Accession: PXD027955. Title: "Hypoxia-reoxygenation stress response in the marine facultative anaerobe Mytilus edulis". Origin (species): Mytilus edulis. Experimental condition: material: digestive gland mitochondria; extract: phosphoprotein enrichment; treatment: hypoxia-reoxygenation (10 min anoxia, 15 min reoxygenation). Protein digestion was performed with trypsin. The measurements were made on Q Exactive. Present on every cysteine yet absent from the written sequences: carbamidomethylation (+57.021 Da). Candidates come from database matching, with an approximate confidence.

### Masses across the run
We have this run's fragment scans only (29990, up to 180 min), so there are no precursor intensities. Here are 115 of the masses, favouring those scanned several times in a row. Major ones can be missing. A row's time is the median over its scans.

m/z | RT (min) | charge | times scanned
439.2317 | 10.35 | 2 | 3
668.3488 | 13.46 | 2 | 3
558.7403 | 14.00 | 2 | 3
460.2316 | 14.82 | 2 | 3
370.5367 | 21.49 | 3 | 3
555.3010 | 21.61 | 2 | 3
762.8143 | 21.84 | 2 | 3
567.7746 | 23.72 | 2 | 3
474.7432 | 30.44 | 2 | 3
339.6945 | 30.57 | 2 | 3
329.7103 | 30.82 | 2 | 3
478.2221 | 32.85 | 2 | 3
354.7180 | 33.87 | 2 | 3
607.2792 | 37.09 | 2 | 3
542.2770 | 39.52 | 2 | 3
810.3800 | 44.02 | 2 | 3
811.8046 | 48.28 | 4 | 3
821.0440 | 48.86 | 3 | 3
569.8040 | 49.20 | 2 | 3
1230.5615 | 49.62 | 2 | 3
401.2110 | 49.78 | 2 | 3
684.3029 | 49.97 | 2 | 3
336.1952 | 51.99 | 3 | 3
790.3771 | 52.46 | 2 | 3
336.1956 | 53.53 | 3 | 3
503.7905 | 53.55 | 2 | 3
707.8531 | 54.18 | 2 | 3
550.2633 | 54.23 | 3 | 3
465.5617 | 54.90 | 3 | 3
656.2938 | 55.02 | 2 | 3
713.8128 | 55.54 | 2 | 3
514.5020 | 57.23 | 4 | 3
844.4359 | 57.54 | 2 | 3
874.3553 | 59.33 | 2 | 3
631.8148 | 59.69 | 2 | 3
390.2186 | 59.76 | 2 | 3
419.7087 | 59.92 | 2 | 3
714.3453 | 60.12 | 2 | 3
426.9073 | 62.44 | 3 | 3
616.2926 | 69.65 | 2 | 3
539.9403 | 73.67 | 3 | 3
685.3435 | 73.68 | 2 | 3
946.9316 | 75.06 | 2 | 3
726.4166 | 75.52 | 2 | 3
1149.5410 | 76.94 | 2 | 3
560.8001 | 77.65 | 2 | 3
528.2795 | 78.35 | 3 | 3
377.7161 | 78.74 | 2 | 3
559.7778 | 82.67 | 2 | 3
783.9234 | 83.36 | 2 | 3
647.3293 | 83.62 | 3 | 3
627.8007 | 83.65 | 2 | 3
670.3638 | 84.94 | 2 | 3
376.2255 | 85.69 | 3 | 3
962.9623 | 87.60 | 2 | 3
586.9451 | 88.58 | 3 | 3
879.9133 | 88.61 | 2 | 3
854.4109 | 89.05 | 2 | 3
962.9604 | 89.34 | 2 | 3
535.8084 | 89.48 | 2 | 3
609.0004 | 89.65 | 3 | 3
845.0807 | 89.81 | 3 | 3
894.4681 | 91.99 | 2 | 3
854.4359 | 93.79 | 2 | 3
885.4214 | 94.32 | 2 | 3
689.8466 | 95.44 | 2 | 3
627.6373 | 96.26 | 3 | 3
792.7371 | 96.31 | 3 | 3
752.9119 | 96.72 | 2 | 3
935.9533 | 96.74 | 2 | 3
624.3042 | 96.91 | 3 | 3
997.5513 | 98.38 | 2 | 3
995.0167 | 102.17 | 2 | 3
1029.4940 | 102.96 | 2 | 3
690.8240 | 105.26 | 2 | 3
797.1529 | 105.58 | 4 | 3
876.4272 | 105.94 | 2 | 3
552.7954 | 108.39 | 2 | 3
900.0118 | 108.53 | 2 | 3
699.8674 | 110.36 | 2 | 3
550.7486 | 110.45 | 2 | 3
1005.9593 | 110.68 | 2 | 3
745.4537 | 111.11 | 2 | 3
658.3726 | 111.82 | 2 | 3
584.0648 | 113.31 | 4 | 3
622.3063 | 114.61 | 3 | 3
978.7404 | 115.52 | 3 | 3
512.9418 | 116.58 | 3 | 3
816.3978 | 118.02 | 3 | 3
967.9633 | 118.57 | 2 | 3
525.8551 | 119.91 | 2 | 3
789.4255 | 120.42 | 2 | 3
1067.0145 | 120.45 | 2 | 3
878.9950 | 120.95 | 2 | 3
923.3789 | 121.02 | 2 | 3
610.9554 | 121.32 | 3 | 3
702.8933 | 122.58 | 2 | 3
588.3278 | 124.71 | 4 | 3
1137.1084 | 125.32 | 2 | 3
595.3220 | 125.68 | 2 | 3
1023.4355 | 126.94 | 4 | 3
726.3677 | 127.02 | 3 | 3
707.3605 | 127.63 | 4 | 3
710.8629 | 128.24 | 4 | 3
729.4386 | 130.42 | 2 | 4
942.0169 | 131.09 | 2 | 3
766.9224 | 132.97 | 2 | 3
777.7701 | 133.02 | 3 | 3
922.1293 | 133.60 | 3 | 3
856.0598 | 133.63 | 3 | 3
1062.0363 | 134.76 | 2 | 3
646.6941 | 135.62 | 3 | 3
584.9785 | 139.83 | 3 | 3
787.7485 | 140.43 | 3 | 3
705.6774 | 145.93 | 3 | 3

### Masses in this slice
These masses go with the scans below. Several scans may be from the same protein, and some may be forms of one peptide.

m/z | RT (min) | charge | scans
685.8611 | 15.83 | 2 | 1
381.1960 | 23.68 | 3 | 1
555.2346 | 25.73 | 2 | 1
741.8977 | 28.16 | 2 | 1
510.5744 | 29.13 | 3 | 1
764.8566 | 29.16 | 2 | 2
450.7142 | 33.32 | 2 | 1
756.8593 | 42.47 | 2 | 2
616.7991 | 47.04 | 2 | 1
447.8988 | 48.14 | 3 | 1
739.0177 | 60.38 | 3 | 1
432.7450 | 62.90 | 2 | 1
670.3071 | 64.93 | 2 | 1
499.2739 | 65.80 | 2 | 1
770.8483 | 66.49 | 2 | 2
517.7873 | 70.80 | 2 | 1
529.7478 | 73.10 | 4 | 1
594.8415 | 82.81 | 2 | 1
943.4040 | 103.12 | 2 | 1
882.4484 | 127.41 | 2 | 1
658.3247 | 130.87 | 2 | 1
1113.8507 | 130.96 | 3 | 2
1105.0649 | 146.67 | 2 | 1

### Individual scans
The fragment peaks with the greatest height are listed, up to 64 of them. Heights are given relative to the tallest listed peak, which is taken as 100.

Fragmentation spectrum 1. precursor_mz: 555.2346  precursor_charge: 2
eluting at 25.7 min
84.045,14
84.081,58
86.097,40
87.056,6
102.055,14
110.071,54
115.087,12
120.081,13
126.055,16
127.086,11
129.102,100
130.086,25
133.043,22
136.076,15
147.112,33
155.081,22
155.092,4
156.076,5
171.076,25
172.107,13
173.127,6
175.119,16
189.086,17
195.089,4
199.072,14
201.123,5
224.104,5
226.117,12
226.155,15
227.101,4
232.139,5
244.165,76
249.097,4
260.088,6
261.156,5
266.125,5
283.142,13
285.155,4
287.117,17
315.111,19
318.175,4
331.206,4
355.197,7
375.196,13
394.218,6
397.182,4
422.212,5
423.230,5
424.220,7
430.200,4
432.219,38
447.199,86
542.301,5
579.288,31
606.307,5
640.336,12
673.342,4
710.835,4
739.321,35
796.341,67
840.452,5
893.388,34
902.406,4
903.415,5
Suggested sequence: ESPGCFGGGNK (confidence 90%)
Source protein: CTNND2 (MEDL_69376, A0A8S3VNP9)
Identified fragments:
Imm-E-H2O	84.045
Imm-K-NH3	84.081
Imm-N	87.056
a1	102.055
Imm-F	120.081
y1-H2O	129.102
y1-NH3	130.086
Imm-C(cam)	133.043
y1	147.112
a2	189.086
b2-H2O	199.072
y2	261.156
int. PGC	315.111
y3	318.175
y4	375.196
y5	432.219
y9++	447.199
y6	579.288
y7	739.321
y8	796.341
y9	893.388

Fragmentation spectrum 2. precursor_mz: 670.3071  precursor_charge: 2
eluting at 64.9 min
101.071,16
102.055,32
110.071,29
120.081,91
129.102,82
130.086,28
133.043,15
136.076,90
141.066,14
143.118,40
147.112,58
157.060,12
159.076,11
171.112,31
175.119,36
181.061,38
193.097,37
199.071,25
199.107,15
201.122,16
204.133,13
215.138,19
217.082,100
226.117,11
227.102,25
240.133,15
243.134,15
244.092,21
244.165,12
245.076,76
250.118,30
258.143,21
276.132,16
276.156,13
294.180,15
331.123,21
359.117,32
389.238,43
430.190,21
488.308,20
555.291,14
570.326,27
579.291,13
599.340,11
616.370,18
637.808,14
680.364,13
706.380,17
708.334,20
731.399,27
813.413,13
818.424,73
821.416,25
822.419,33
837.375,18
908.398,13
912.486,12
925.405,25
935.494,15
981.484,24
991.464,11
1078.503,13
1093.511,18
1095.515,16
Suggested sequence: DENYSDQVLEK (confidence 99%)
Source protein: Transmembrane protein 192 (MEDL_18397, A0A8S3RA95)
Identified fragments:
Imm-Q	101.071
Imm-E	102.055
y1-H2O	129.102
y1-NH3	130.086
Imm-Y	136.076
y1	147.112
a2	217.082
b2	245.076
y2-H2O	258.143
y2	276.156
a3	331.123
b3	359.117
y3	389.238
int. SDQV	430.190
y4	488.308
y5-NH3	599.340
y5	616.370
y6	731.399
y7	818.424
y8	981.484
y9-NH3	1078.503
y9	1095.515

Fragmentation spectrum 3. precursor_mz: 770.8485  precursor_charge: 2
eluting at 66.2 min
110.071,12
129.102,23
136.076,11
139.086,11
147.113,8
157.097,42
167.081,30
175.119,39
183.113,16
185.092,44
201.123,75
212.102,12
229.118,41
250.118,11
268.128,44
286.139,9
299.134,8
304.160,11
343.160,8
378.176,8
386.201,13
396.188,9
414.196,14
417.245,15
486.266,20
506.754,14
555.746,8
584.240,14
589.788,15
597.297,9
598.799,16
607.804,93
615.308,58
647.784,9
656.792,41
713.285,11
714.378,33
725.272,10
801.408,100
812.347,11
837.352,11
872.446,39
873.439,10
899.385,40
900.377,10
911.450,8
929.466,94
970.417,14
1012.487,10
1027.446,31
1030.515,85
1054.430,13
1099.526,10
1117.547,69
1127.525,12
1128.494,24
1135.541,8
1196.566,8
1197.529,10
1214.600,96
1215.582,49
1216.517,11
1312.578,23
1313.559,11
Suggested sequence: VEPSTGASVES[Phospho]LER (confidence 99%)
Source protein: Uncharacterized protein (MEDL_52013, A0A8S3U1C7)
Identified fragments:
int. PS-CO	157.097
int. PS-H2O	167.081
y1	175.119
int. PS	185.092
a2	201.123
b2	229.118
int. PST-H2O	268.128
int. PST	286.139
y2	304.160
int. PSTG	343.160
int. PSTGA	414.196
y3	417.245
y4-H3PO4	486.266
y10-H2O++	555.746
y4	584.240
y12-H3PO4++	607.804
y5-H3PO4	615.308
y12-H2O++	647.784
y12++	656.792
y5	713.285
y6-H3PO4	714.378
y7-H3PO4	801.408
y6	812.347
y8-H3PO4	872.446
y7	899.385
y9-H3PO4	929.466
y8	970.417
y9	1027.446
y10-H3PO4	1030.515
y11-H3PO4	1117.547
y10	1128.494
y12-H3PO4	1214.600
y12	1312.578

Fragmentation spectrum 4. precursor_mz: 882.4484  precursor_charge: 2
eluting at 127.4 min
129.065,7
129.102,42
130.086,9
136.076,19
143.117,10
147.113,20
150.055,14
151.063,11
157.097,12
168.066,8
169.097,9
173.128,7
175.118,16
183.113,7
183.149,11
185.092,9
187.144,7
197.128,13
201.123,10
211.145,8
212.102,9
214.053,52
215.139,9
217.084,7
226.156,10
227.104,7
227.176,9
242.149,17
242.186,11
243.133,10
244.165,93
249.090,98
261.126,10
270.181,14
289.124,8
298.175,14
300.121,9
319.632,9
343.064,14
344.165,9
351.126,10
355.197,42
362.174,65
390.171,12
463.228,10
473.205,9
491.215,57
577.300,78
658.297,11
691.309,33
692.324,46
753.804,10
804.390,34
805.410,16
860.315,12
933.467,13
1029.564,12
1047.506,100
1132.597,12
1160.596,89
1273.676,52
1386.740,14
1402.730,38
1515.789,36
Suggested sequence: TM[Oxidation]LELLNQLDGFEPK (confidence 99%)
Source protein: PSMC5 (MEDL_56152, A0A8S3UCN0)
Identified fragments:
y1-H2O	129.102
y1-NH3	130.086
y1	147.113
b2-CH4SO	185.092
int. LE-CO	215.139
y2-H2O	226.156
int. EP	227.104
int. LL	227.176
int. QL	242.149
int. LE	243.133
y2	244.165
b2	249.090
int. M[Oxidation]L	261.126
b3-CH4SO	298.175
b3-H2O	344.165
y3-H2O	355.197
b3	362.174
int. M[Oxidation]LE	390.171
b4-H2O	473.205
b4	491.215
y5	577.300
y6	692.324
y7	805.410
y8	933.467
y9	1047.506
y10	1160.596
y11	1273.676
y12	1402.730
y13	1515.789

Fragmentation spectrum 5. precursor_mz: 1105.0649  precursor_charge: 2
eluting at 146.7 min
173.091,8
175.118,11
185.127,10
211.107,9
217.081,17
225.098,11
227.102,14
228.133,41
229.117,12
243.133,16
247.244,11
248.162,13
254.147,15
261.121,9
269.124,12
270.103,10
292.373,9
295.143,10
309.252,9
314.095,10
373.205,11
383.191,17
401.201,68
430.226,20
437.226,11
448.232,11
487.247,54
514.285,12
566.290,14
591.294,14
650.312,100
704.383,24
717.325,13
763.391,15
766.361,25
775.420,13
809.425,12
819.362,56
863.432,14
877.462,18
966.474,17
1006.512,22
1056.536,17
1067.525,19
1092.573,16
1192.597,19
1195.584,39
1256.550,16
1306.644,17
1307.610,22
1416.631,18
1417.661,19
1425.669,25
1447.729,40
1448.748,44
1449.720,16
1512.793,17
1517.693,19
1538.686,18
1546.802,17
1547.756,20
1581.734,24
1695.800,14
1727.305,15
Suggested sequence: LNATFDVENLTNLIYGGPEK as its M+1 isotope (confidence 70%); or LN[Deamidated]ATFDVENLTNLIYGGPEK (confidence 15%)
Source protein: Acyl-coenzyme A oxidase (MEDL_39219, A0A8S3T6C1)
Identified fragments (first sequence):
b2-NH3	211.107
b2	228.133
y3	373.205
b4-NH3	383.191
y4	430.226
y5	487.247
y6	650.312
y7	763.391
y13	1447.729
y14	1546.802

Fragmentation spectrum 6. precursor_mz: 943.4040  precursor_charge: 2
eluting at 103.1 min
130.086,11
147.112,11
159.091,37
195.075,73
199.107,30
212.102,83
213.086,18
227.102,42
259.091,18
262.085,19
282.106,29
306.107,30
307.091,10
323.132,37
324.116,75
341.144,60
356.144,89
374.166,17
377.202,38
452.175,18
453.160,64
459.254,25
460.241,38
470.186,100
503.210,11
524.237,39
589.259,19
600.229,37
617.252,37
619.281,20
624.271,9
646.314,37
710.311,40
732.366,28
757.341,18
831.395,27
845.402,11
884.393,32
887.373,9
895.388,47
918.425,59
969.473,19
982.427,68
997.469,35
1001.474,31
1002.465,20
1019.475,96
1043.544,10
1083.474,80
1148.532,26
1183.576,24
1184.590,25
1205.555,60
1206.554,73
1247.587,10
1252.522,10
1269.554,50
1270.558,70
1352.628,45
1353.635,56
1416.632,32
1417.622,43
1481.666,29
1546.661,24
Suggested sequence: unknown

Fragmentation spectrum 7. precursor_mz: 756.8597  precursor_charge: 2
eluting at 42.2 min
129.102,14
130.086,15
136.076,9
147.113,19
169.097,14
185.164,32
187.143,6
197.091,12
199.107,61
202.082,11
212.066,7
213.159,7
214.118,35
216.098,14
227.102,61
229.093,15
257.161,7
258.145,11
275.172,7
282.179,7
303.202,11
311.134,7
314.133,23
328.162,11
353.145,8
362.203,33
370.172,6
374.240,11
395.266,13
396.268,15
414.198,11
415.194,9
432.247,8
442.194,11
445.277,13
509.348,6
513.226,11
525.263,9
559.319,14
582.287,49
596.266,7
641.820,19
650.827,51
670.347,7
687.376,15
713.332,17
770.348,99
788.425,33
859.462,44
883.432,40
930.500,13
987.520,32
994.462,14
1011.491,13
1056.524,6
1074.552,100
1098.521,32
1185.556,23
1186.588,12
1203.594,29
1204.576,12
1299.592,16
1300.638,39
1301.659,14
Suggested sequence: VNNSSQIGMGYSQK (confidence 99%)
Source protein: VDAC2 (MEDL_32492, A0A8S3SPQ5)
Identified fragments:
y1-H2O	129.102
y1-NH3	130.086
Imm-Y	136.076
y1	147.113
b2-NH3	197.091
b2	214.118
y2-H2O	257.161
y2-NH3	258.145
y2	275.172
b3-NH3	311.134
b3	328.162
y3	362.203
b4	415.194
y4	525.263
y5	582.287
y6	713.332
y7	770.348
y8	883.432
y9-NH3	994.462
y9	1011.491
y10	1098.521
y11	1185.556
y12	1299.592

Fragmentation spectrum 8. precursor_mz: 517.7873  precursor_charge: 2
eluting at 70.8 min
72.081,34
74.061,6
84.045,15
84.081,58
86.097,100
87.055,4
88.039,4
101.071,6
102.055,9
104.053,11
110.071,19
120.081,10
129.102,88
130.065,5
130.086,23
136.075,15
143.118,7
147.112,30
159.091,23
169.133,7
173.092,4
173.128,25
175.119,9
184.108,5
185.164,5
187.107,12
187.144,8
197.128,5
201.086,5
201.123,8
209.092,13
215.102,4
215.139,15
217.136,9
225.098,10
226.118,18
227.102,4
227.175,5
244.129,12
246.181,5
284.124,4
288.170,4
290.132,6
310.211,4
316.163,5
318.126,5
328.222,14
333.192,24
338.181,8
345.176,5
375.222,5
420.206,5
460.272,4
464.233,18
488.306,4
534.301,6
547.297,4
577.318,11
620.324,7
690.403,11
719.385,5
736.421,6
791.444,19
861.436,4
Suggested sequence: DKTLIMWK (confidence 99%)
Source protein: a variant or close relative of Small ribosomal subunit protein RACK1 (MEDL_12380, A0A8S3QRJ7)
Identified fragments:
Imm-T	74.061
Imm-K-NH3	84.081
Imm-L/I	86.097
a1	88.039
Imm-M	104.053
y1-H2O	129.102
y1-NH3	130.086
y1	147.112
Imm-W	159.091
b2-H2O	226.118
b2-NH3	227.102
b2	244.129
int. TLI-H2O	310.211
y2-NH3	316.163
int. TLI	328.222
y2	333.192
b3	345.176
y7++	460.272
y3	464.233
y4	577.318
y5	690.403
y6	791.444

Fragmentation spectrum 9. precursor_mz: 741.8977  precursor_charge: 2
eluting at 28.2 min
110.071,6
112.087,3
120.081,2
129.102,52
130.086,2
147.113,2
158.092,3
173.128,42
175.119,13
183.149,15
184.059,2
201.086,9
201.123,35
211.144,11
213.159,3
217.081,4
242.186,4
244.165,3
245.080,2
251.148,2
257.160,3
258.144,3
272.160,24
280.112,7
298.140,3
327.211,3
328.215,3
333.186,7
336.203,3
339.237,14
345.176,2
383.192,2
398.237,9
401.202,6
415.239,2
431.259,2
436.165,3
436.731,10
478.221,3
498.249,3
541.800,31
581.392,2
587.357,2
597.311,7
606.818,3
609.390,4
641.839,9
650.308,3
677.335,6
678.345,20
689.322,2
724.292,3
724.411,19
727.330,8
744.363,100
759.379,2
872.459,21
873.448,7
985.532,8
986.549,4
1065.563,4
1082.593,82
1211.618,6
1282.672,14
Suggested sequence: TVAEPIKPGQESAR (confidence 99%)
Source protein: NCKAP1 (MEDL_60441, A0A8S3UT88)
Identified fragments:
Imm-R-NH3	112.087
y1-NH3	158.092
a2	173.128
y1	175.119
int. PI-CO	183.149
int. AE	201.086
b2	201.123
int. PI	211.144
int. ES	217.081
int. IK	242.186
a3	244.165
b3	272.160
int. AEP	298.140
y3	333.186
int. PIK	339.237
b4-H2O	383.192
b4	401.202
y8++	436.731
b5	498.249
y10++	541.800
y11-H2O++	597.311
y12++	641.839
y7-NH3	727.330
y7	744.363
y8	872.459
y9	985.532
y10-NH3	1065.563
y10	1082.593
y12	1282.672

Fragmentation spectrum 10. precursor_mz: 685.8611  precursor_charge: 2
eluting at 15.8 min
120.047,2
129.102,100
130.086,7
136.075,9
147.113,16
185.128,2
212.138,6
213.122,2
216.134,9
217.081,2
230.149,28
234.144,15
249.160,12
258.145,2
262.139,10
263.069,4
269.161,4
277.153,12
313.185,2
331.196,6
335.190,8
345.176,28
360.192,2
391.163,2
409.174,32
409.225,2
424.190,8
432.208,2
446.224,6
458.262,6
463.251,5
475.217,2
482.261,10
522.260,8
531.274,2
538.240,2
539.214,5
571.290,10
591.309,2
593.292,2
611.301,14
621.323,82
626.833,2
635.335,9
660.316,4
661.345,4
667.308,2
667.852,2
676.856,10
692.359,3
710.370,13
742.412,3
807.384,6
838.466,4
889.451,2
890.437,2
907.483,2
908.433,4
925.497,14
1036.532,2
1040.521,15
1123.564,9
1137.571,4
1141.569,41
Suggested sequence: TKTDSKVEFTSK (confidence 99%)
Source protein: VDAC2 (MEDL_32492, A0A8S3SPQ5)
Identified fragments:
y1-H2O	129.102
y1-NH3	130.086
y1	147.113
b2-H2O	212.138
b2-NH3	213.122
y2-H2O	216.134
int. TD	217.081
b2	230.149
y2	234.144
b3-H2O	313.185
b3	331.196
y3	335.190
int. KTD	345.176
int. KTDS	432.208
b4	446.224
y8++	463.251
y4	482.261
y10++	571.290
y5-H2O	593.292
y5	611.301
y11++	635.335
b6	661.345
p-H2O++	676.856
y6-H2O	692.359
y6	710.370
b7-H2O	742.412
y7	838.466
b8	889.451
y8-H2O	907.483
y8	925.497
b9	1036.532
y9	1040.521
y10-H2O	1123.564
b10	1137.571
y10	1141.569

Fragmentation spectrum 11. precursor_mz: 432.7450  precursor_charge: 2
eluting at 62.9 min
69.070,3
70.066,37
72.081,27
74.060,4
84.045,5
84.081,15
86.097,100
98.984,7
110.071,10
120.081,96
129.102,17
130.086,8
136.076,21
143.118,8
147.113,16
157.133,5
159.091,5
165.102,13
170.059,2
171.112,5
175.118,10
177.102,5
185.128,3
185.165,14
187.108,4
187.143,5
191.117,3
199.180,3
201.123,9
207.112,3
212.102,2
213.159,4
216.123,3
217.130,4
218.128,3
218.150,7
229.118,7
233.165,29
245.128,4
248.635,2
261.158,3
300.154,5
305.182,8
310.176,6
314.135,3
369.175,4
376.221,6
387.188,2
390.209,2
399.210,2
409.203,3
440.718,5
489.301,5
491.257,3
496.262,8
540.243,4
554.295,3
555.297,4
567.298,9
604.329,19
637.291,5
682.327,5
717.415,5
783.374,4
Suggested sequence: FIDIASAK (confidence 99%)
Source protein: DNAJC3 (MEDL_39405, A0A8S3SZ36)
Identified fragments:
Imm-K-NH3	84.081
Imm-L/I	86.097
Imm-F	120.081
y1-H2O	129.102
y1-NH3	130.086
y1	147.113
int. IA-CO	157.133
int. IA	185.128
y2-NH3	201.123
y2	218.150
int. ID	229.118
a2	233.165
b2	261.158
int. DIA	300.154
y3	305.182
y4	376.221
int. DIAS	387.188
y5	489.301
y6	604.329
y7	717.415

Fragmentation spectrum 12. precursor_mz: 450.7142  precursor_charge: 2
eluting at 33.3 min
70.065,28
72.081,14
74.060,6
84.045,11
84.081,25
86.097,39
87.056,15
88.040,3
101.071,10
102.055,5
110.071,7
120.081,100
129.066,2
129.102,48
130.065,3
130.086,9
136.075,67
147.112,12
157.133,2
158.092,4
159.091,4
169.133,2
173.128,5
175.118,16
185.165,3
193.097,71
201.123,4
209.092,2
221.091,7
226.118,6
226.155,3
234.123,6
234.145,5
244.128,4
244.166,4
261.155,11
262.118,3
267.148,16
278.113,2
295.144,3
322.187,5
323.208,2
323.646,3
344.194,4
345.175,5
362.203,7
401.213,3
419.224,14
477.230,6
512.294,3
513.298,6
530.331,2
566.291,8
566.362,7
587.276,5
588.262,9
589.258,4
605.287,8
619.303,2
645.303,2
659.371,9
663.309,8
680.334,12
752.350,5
Suggested sequence: GYNFGTNK (confidence 99%)
Source protein: VDAC2 (MEDL_32492, A0A8S3SPQ5)
Identified fragments:
Imm-T	74.060
Imm-K-NH3	84.081
Imm-N	87.056
Imm-F	120.081
y1-H2O	129.102
y1-NH3	130.086
Imm-Y	136.075
y1	147.112
a2	193.097
b2	221.091
int. NF-CO	234.123
y2-NH3	244.128
y2	261.155
int. NF	262.118
int. YN	278.113
y3-H2O	344.194
y3-NH3	345.175
y3	362.203
y4-H2O	401.213
y4	419.224
y5	566.291
y6-NH3	663.309
y6	680.334

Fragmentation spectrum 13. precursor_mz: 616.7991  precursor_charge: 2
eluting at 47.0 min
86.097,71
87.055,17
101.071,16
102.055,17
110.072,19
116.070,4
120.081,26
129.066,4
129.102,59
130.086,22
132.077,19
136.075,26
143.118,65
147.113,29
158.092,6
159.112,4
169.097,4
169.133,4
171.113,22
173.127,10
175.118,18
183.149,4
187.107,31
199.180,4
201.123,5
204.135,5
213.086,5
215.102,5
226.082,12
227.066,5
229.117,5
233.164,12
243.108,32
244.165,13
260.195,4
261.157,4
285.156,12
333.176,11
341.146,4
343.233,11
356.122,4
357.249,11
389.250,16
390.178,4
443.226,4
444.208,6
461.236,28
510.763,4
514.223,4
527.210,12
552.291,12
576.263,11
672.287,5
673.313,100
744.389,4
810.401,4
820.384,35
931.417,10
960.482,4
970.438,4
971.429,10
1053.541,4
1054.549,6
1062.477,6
Suggested sequence: GINQFPDQGEK (confidence 99%)
Source protein: SLC12A4_6 (MEDL_64406, A0A8S3VH39)
Identified fragments:
Imm-L/I	86.097
Imm-N	87.055
Imm-Q	101.071
Imm-E	102.055
Imm-F	120.081
y1-H2O	129.102
y1-NH3	130.086
a2	143.118
y1	147.113
b2	171.113
int. PD	213.086
int. NQ	243.108
b3	285.156
y3	333.176
int. PDQ	341.146
int. NQF	390.178
y4-H2O	443.226
y4-NH3	444.208
y4	461.236
int. PDQGE	527.210
y5	576.263
y6	673.313
y7	820.384
y8-NH3	931.417
y9	1062.477

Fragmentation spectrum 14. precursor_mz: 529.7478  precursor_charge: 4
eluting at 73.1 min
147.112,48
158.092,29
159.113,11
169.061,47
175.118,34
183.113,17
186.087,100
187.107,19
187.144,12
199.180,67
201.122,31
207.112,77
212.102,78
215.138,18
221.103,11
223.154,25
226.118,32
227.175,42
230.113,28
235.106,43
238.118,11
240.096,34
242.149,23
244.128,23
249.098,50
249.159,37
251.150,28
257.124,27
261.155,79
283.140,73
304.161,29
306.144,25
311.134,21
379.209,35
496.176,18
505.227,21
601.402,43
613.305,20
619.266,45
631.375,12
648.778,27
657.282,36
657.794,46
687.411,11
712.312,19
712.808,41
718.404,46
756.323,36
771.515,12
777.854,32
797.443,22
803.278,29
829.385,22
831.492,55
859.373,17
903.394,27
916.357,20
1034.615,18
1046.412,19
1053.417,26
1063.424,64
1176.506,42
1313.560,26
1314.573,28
Suggested sequence: ANAAAYLQHICFHNEDNK (confidence 99%)
Source protein: CTNND2 (MEDL_69376, A0A8S3VNP9)
Identified fragments:
y1	147.112
a2	158.092
b2-NH3	169.061
b2	186.087
b3-NH3	240.096
y2-NH3	244.128
b3	257.124
y2	261.155
int. AAY	306.144
b4-NH3	311.134
int. LQH	379.209
int. HNED	496.176
y4	505.227
y5	619.266
y10-NH3++	648.778
y10++	657.282
y11-H2O++	712.312
y11-NH3++	712.808
y6	756.323
y12++	777.854
y7	903.394
y8	1063.424
y9	1176.506
y10	1313.560
y10 M+1	1314.573

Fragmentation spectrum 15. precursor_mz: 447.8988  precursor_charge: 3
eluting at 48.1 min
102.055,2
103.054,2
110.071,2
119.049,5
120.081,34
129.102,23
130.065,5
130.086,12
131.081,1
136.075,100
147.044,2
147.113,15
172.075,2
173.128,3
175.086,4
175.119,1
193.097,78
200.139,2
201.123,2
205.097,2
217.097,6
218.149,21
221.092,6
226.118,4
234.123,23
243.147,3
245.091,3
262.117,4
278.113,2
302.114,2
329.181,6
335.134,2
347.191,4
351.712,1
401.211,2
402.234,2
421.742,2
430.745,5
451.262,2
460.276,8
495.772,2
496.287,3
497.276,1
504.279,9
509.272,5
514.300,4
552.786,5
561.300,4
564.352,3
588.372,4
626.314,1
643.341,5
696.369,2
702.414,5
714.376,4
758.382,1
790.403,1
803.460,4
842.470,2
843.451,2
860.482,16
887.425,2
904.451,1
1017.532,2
Compared with scan 12, this peptide measures about 441.26 Da heavier. Recurring here: that scan's b2 and y1. Moved by the same mass: that scan's y2 to 702.414 (y6 here), y3 to 803.460 (y7 here), y4 to 860.482 (y8 here).
Suggested sequence: GYNFGTNKLEAK (confidence 99%)
Source protein: VDAC2 (MEDL_32492, A0A8S3SPQ5)
Identified fragments:
Imm-E	102.055
Imm-F	120.081
y1-H2O	129.102
y1-NH3	130.086
Imm-Y	136.075
y1	147.113
a2	193.097
y2-H2O	200.139
y2-NH3	201.123
int. FG	205.097
y2	218.149
b2	221.092
int. NF-CO	234.123
int. NK	243.147
int. NF	262.117
int. YN	278.113
y3-H2O	329.181
b3	335.134
y3	347.191
y6++	351.712
int. GTNK	401.211
y7++	402.234
y8-H2O++	421.742
y8++	430.745
y4	460.276
y9++	504.279
y10-NH3++	552.786
y10++	561.300
y5	588.372
y6	702.414
y7	803.460
y8-H2O	842.470
y8-NH3	843.451
y8	860.482

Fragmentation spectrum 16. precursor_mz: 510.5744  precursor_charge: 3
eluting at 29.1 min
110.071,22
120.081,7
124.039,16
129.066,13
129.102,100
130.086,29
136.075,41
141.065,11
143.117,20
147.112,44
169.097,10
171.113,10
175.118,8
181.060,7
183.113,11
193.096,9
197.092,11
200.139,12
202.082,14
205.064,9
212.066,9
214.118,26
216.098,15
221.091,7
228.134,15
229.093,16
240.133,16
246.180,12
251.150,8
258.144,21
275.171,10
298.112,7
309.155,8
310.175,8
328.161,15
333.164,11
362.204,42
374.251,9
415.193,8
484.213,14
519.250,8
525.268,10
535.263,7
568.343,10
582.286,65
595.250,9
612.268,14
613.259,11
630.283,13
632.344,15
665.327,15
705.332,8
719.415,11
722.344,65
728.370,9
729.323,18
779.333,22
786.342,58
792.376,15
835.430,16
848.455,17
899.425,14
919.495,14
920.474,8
Suggested sequence: VNNSSQIGM[Oxidation]GYSQK as its M+1 isotope (confidence 99%)
Source protein: VDAC2 (MEDL_32492, A0A8S3SPQ5)
Identified fragments:
y1-H2O	129.102
y1-NH3	130.086
Imm-Y	136.075
int. IG-CO	143.117
y1	147.112
int. IG	171.113
int. GY-CO	193.096
b2-NH3	197.092
int. NS	202.082
int. GM[Oxidation]	205.064
b2	214.118
int. SQ	216.098
int. GY	221.091
int. NN	229.093
y2-NH3	258.144
y2	275.171
b3	328.161
y3	362.204
b4	415.193
b5-H2O	484.213
y4	525.268
y5	582.286
b6-H2O	612.268
b6-NH3	613.259
b6	630.283
y6-CH4SO	665.327
y7-CH4SO	722.344
y6	729.323
y7	786.342
y8-CH4SO	835.430
y8	899.425

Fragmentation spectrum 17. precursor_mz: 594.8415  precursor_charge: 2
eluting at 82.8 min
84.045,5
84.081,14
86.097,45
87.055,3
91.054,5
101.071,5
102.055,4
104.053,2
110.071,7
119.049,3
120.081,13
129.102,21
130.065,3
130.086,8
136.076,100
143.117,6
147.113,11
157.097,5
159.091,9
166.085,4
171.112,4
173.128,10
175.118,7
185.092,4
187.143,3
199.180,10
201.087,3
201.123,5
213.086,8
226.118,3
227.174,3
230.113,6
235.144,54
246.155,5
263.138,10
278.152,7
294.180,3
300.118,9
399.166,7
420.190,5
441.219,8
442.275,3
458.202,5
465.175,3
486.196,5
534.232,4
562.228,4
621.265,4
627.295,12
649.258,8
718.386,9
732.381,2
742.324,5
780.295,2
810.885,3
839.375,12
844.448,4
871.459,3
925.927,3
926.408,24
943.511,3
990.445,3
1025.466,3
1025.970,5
Suggested sequence: no confident match

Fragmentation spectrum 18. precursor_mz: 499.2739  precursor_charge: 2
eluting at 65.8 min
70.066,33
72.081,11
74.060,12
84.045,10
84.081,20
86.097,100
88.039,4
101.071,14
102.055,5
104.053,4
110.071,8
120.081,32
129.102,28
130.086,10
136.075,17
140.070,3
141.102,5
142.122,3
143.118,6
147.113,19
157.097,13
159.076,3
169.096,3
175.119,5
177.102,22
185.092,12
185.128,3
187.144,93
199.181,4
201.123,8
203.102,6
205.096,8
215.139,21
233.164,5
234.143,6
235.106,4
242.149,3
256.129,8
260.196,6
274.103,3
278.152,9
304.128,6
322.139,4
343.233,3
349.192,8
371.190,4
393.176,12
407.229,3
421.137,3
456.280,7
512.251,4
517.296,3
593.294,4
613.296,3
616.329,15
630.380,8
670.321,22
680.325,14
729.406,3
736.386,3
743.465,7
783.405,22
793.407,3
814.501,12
Suggested sequence: TLIGTYAMK (confidence 99%)
Source protein: CTNND2 (MEDL_69376, A0A8S3VNP9)
Identified fragments:
a1	74.060
Imm-K-NH3	84.081
Imm-L/I	86.097
Imm-M	104.053
y1-H2O	129.102
y1-NH3	130.086
Imm-Y	136.075
y1	147.113
int. GT	159.076
a2	187.144
b2	215.139
int. YA	235.106
y2	278.152
int. GTY-H2O	304.128
int. GTY	322.139
y3	349.192
int. GTYA	393.176
y4	512.251
y5	613.296
y6	670.321
y7	783.405

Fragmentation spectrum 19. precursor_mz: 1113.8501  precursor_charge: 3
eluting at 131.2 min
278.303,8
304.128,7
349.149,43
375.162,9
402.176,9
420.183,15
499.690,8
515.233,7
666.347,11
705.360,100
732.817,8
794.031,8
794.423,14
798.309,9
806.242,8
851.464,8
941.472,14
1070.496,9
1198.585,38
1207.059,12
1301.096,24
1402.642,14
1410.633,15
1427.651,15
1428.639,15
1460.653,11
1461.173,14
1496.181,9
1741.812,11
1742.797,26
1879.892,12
Suggested sequence: SNFAVGYSTGDFTLHTN[Deamidated]VNDGAEFGASIYQR (confidence 40%); or SNFAVGYSTGDFTLHTNVN[Deamidated]DGAEFGASIYQR (confidence 35%)
Source protein: VDAC2 (MEDL_32492, A0A8S3SPQ5), if the peptide is right
Identified fragments (first sequence):
b3	349.149
b4-H2O	402.176
b4	420.183
y5	666.347
y7	794.423
y8	941.472
y11	1198.585
y22++	1207.059
y24++	1301.096
y26-NH3++	1402.642
y13-NH3	1410.633
y13	1427.651
b28-H2O++	1428.639
b14	1460.653
y28++	1496.181
y16	1742.797
y17	1879.892

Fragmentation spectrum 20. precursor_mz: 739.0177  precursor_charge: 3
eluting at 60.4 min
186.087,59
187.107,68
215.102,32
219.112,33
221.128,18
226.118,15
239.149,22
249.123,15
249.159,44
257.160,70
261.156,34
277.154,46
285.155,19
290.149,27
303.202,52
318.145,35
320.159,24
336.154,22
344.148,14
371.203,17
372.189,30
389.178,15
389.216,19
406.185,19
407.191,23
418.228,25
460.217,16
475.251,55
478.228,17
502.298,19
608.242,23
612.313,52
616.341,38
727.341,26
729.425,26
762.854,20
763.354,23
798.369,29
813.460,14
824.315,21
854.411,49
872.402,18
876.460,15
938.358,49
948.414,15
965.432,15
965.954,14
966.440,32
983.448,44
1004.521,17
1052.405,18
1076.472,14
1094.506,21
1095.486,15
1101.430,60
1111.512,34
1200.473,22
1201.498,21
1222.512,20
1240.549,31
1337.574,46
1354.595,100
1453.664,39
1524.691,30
Suggested sequence: GAGVSTFAAVNEQENQHGN[Deamidated]GVK (confidence 98%)
Source protein: Uncharacterized protein (MEDL_52013, A0A8S3U1C7)
Identified fragments:
b3	186.087
int. VS	187.107
int. FA	219.112
int. TF-CO	221.128
int. TF	249.123
a4	257.160
b4	285.155
int. FAA	290.149
y3	303.202
int. STF-H2O	318.145
int. TFA	320.159
int. STF	336.154
b5	372.189
int. FAAV	389.216
int. STFA	407.191
y4	418.228
y5	475.251
y6	612.313
y13++	727.341
y14++	762.854
y14++ M+1	763.354
y15++	798.369
y8	854.411
b19-NH3++	948.414
y9-H2O	965.432
y18++	965.954
y9	983.448
y10	1111.512
y11	1240.549
y12-NH3	1337.574
y12	1354.595
y13	1453.664
y14	1524.691

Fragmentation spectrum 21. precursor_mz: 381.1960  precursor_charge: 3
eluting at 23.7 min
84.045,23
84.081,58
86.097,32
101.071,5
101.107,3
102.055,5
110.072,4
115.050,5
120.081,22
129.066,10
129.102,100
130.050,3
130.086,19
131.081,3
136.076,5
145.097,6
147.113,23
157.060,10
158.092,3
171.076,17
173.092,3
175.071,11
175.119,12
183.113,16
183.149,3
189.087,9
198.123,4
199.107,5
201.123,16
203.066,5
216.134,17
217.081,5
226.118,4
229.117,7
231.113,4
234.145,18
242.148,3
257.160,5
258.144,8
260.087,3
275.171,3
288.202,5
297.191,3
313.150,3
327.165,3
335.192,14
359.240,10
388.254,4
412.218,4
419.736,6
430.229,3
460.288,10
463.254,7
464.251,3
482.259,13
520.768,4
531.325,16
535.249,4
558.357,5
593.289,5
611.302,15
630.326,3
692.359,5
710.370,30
Against scan 10, the neutral mass is about 229.14 Da lighter. The peaks in common include scan 10's y1, y2, y3, y4, y5, y6 and y8++. Shifted by that mass, divided by the ion's charge: that scan's b4 to 217.081 (b2 here), y11++ to 520.768 (y9++ here).
Suggested sequence: TDSKVEFTSK (confidence 99%)
Source protein: VDAC2 (MEDL_32492, A0A8S3SPQ5)
Identified fragments:
Imm-E-H2O	84.045
Imm-K-NH3	84.081
Imm-K	101.107
Imm-E	102.055
Imm-F	120.081
y1-H2O	129.102
y1-NH3	130.086
y1	147.113
a2	189.087
y2-H2O	216.134
b2	217.081
y2	234.145
y3	335.192
y7++	419.736
int. DSKV	430.229
y8++	463.254
y4-H2O	464.251
y4	482.259
y9++	520.768
y5-H2O	593.289
y5	611.302
y6-H2O	692.359
y6	710.370

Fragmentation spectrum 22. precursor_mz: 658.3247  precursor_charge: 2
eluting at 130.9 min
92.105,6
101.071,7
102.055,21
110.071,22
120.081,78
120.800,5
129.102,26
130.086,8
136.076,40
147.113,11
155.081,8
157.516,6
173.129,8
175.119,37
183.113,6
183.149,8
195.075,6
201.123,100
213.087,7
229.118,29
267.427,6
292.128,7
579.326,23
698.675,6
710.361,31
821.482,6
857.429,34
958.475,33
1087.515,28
Suggested sequence: DLETFMYQLR (confidence 99%)
Source protein: SLC12A4_6 (MEDL_64406, A0A8S3VH39)
Identified fragments:
Imm-Q	101.071
Imm-E	102.055
Imm-F	120.081
Imm-Y	136.076
y1	175.119
a2	201.123
b2	229.118
int. YQ	292.128
y4	579.326
y5	710.361
y6	857.429
y7	958.475
y8	1087.515

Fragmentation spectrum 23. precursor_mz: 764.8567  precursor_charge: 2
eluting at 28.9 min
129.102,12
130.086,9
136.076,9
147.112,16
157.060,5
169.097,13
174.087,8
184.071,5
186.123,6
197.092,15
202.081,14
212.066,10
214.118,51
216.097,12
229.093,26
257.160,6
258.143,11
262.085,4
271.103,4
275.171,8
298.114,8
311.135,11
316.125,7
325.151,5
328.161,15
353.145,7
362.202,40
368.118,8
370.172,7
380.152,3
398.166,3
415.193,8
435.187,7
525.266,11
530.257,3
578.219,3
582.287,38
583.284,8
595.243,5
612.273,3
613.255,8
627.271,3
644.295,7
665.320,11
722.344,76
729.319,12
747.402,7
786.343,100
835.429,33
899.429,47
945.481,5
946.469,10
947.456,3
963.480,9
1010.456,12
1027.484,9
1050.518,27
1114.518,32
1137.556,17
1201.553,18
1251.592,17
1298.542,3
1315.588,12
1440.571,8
Compared with scan 7, the neutral mass is about 15.99 Da heavier. Recurring here: that scan's b2, b3, b4, y1, y2, y3, y4 and y5. Moved by the same mass: that scan's y6 to 729.319, y7 to 786.343, y8 to 899.429, y9 to 1027.484, y10 to 1114.518.
Suggested sequence: VNNSSQIGM[Oxidation]GYSQK (confidence 99%)
Source protein: VDAC2 (MEDL_32492, A0A8S3SPQ5)
Identified fragments:
y1-H2O	129.102
y1-NH3	130.086
Imm-Y	136.076
y1	147.112
int. NS-CO	174.087
int. NS-H2O	184.071
a2	186.123
b2-NH3	197.092
int. NS	202.081
b2	214.118
int. SQ	216.097
int. NN	229.093
y2-H2O	257.160
y2-NH3	258.143
int. GM[Oxidation]G	262.085
y2	275.171
int. NNS-H2O	298.114
b3-NH3	311.135
int. NNS	316.125
b3	328.161
y3	362.202
b4-NH3	398.166
b4	415.193
y4	525.266
y5	582.287
b6-H2O	612.273
b6-NH3	613.255
y6-CH4SO	665.320
y7-CH4SO	722.344
y6	729.319
y7	786.343
y8-CH4SO	835.429
y8	899.429
y9-NH3	1010.456
y9	1027.484
y10-CH4SO	1050.518
y10	1114.518
y11-CH4SO	1137.556
y11	1201.553
y12-CH4SO	1251.592
y12	1315.588

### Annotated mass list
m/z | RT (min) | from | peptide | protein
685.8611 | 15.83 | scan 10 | TKTDSKVEFTSK | VDAC2 (A0A8S3SPQ5)
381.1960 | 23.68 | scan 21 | TDSKVEFTSK | VDAC2 (A0A8S3SPQ5)
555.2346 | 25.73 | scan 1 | ESPGCFGGGNK | CTNND2 (A0A8S3VNP9)
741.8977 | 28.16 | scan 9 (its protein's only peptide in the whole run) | TVAEPIKPGQESAR | NCKAP1 (A0A8S3UT88) (rests on one peptide)
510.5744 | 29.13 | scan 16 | VNNSSQIGM[Oxidation]GYSQK as its M+1 isotope | VDAC2 (A0A8S3SPQ5)
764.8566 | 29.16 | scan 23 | VNNSSQIGM[Oxidation]GYSQK | VDAC2 (A0A8S3SPQ5)
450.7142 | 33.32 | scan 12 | GYNFGTNK | VDAC2 (A0A8S3SPQ5)
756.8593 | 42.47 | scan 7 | VNNSSQIGMGYSQK | VDAC2 (A0A8S3SPQ5)
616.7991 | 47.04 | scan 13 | GINQFPDQGEK | SLC12A4_6 (A0A8S3VH39)
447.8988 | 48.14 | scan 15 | GYNFGTNKLEAK | VDAC2 (A0A8S3SPQ5)
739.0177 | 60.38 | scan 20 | GAGVSTFAAVNEQENQHGN[Deamidated]GVK | Uncharacterized protein (A0A8S3U1C7)
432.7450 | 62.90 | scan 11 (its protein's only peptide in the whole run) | FIDIASAK | DNAJC3 (A0A8S3SZ36) (rests on one peptide)
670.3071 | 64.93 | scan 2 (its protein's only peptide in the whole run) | DENYSDQVLEK | Transmembrane protein 192 (A0A8S3RA95) (rests on one peptide)
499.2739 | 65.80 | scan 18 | TLIGTYAMK | CTNND2 (A0A8S3VNP9)
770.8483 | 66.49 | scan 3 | VEPSTGASVES[Phospho]LER | Uncharacterized protein (A0A8S3U1C7)
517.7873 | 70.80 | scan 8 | DKTLIMWK | a variant or close relative of Small ribosomal subunit protein RACK1 (A0A8S3QRJ7)
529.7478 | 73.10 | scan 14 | ANAAAYLQHICFHNEDNK | CTNND2 (A0A8S3VNP9)
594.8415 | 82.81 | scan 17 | unassigned | -
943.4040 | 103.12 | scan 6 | unassigned | -
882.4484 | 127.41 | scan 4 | TM[Oxidation]LELLNQLDGFEPK | PSMC5 (A0A8S3UCN0)
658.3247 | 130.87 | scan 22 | DLETFMYQLR | SLC12A4_6 (A0A8S3VH39)
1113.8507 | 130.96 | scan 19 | SNFAVGYSTGDFTLHTN[Deamidated]VNDGAEFGASIYQR (only a guess) | VDAC2 (A0A8S3SPQ5), if the peptide is right
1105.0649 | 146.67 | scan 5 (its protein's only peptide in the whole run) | LNATFDVENLTNLIYGGPEK as its M+1 isotope (uncertain) | Acyl-coenzyme A oxidase (A0A8S3T6C1) (rests on one peptide)

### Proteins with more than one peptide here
- Scans 1, 14 and 18: 3 peptides of CTNND2 (MEDL_69376, A0A8S3VNP9). These scans cover residues 60-77, 302-312 and 432-440 of its 690 residues.
- Scans 3 and 20: 2 peptides of Uncharacterized protein (MEDL_52013, A0A8S3U1C7). These scans cover residues 238-259 and 310-323 of its 371 residues.
- Scans 7, 10, 12, 15, 16, 21 and 23: 5 peptides of VDAC2 (MEDL_32492, A0A8S3SPQ5). These scans cover residues 59-82 and 275-288 of its 321 residues. Scan 19 may belong here too.
- Scans 13 and 22: 2 peptides of SLC12A4_6 (MEDL_64406, A0A8S3VH39). These scans cover residues 840-850 and 903-912 of its 1112 residues.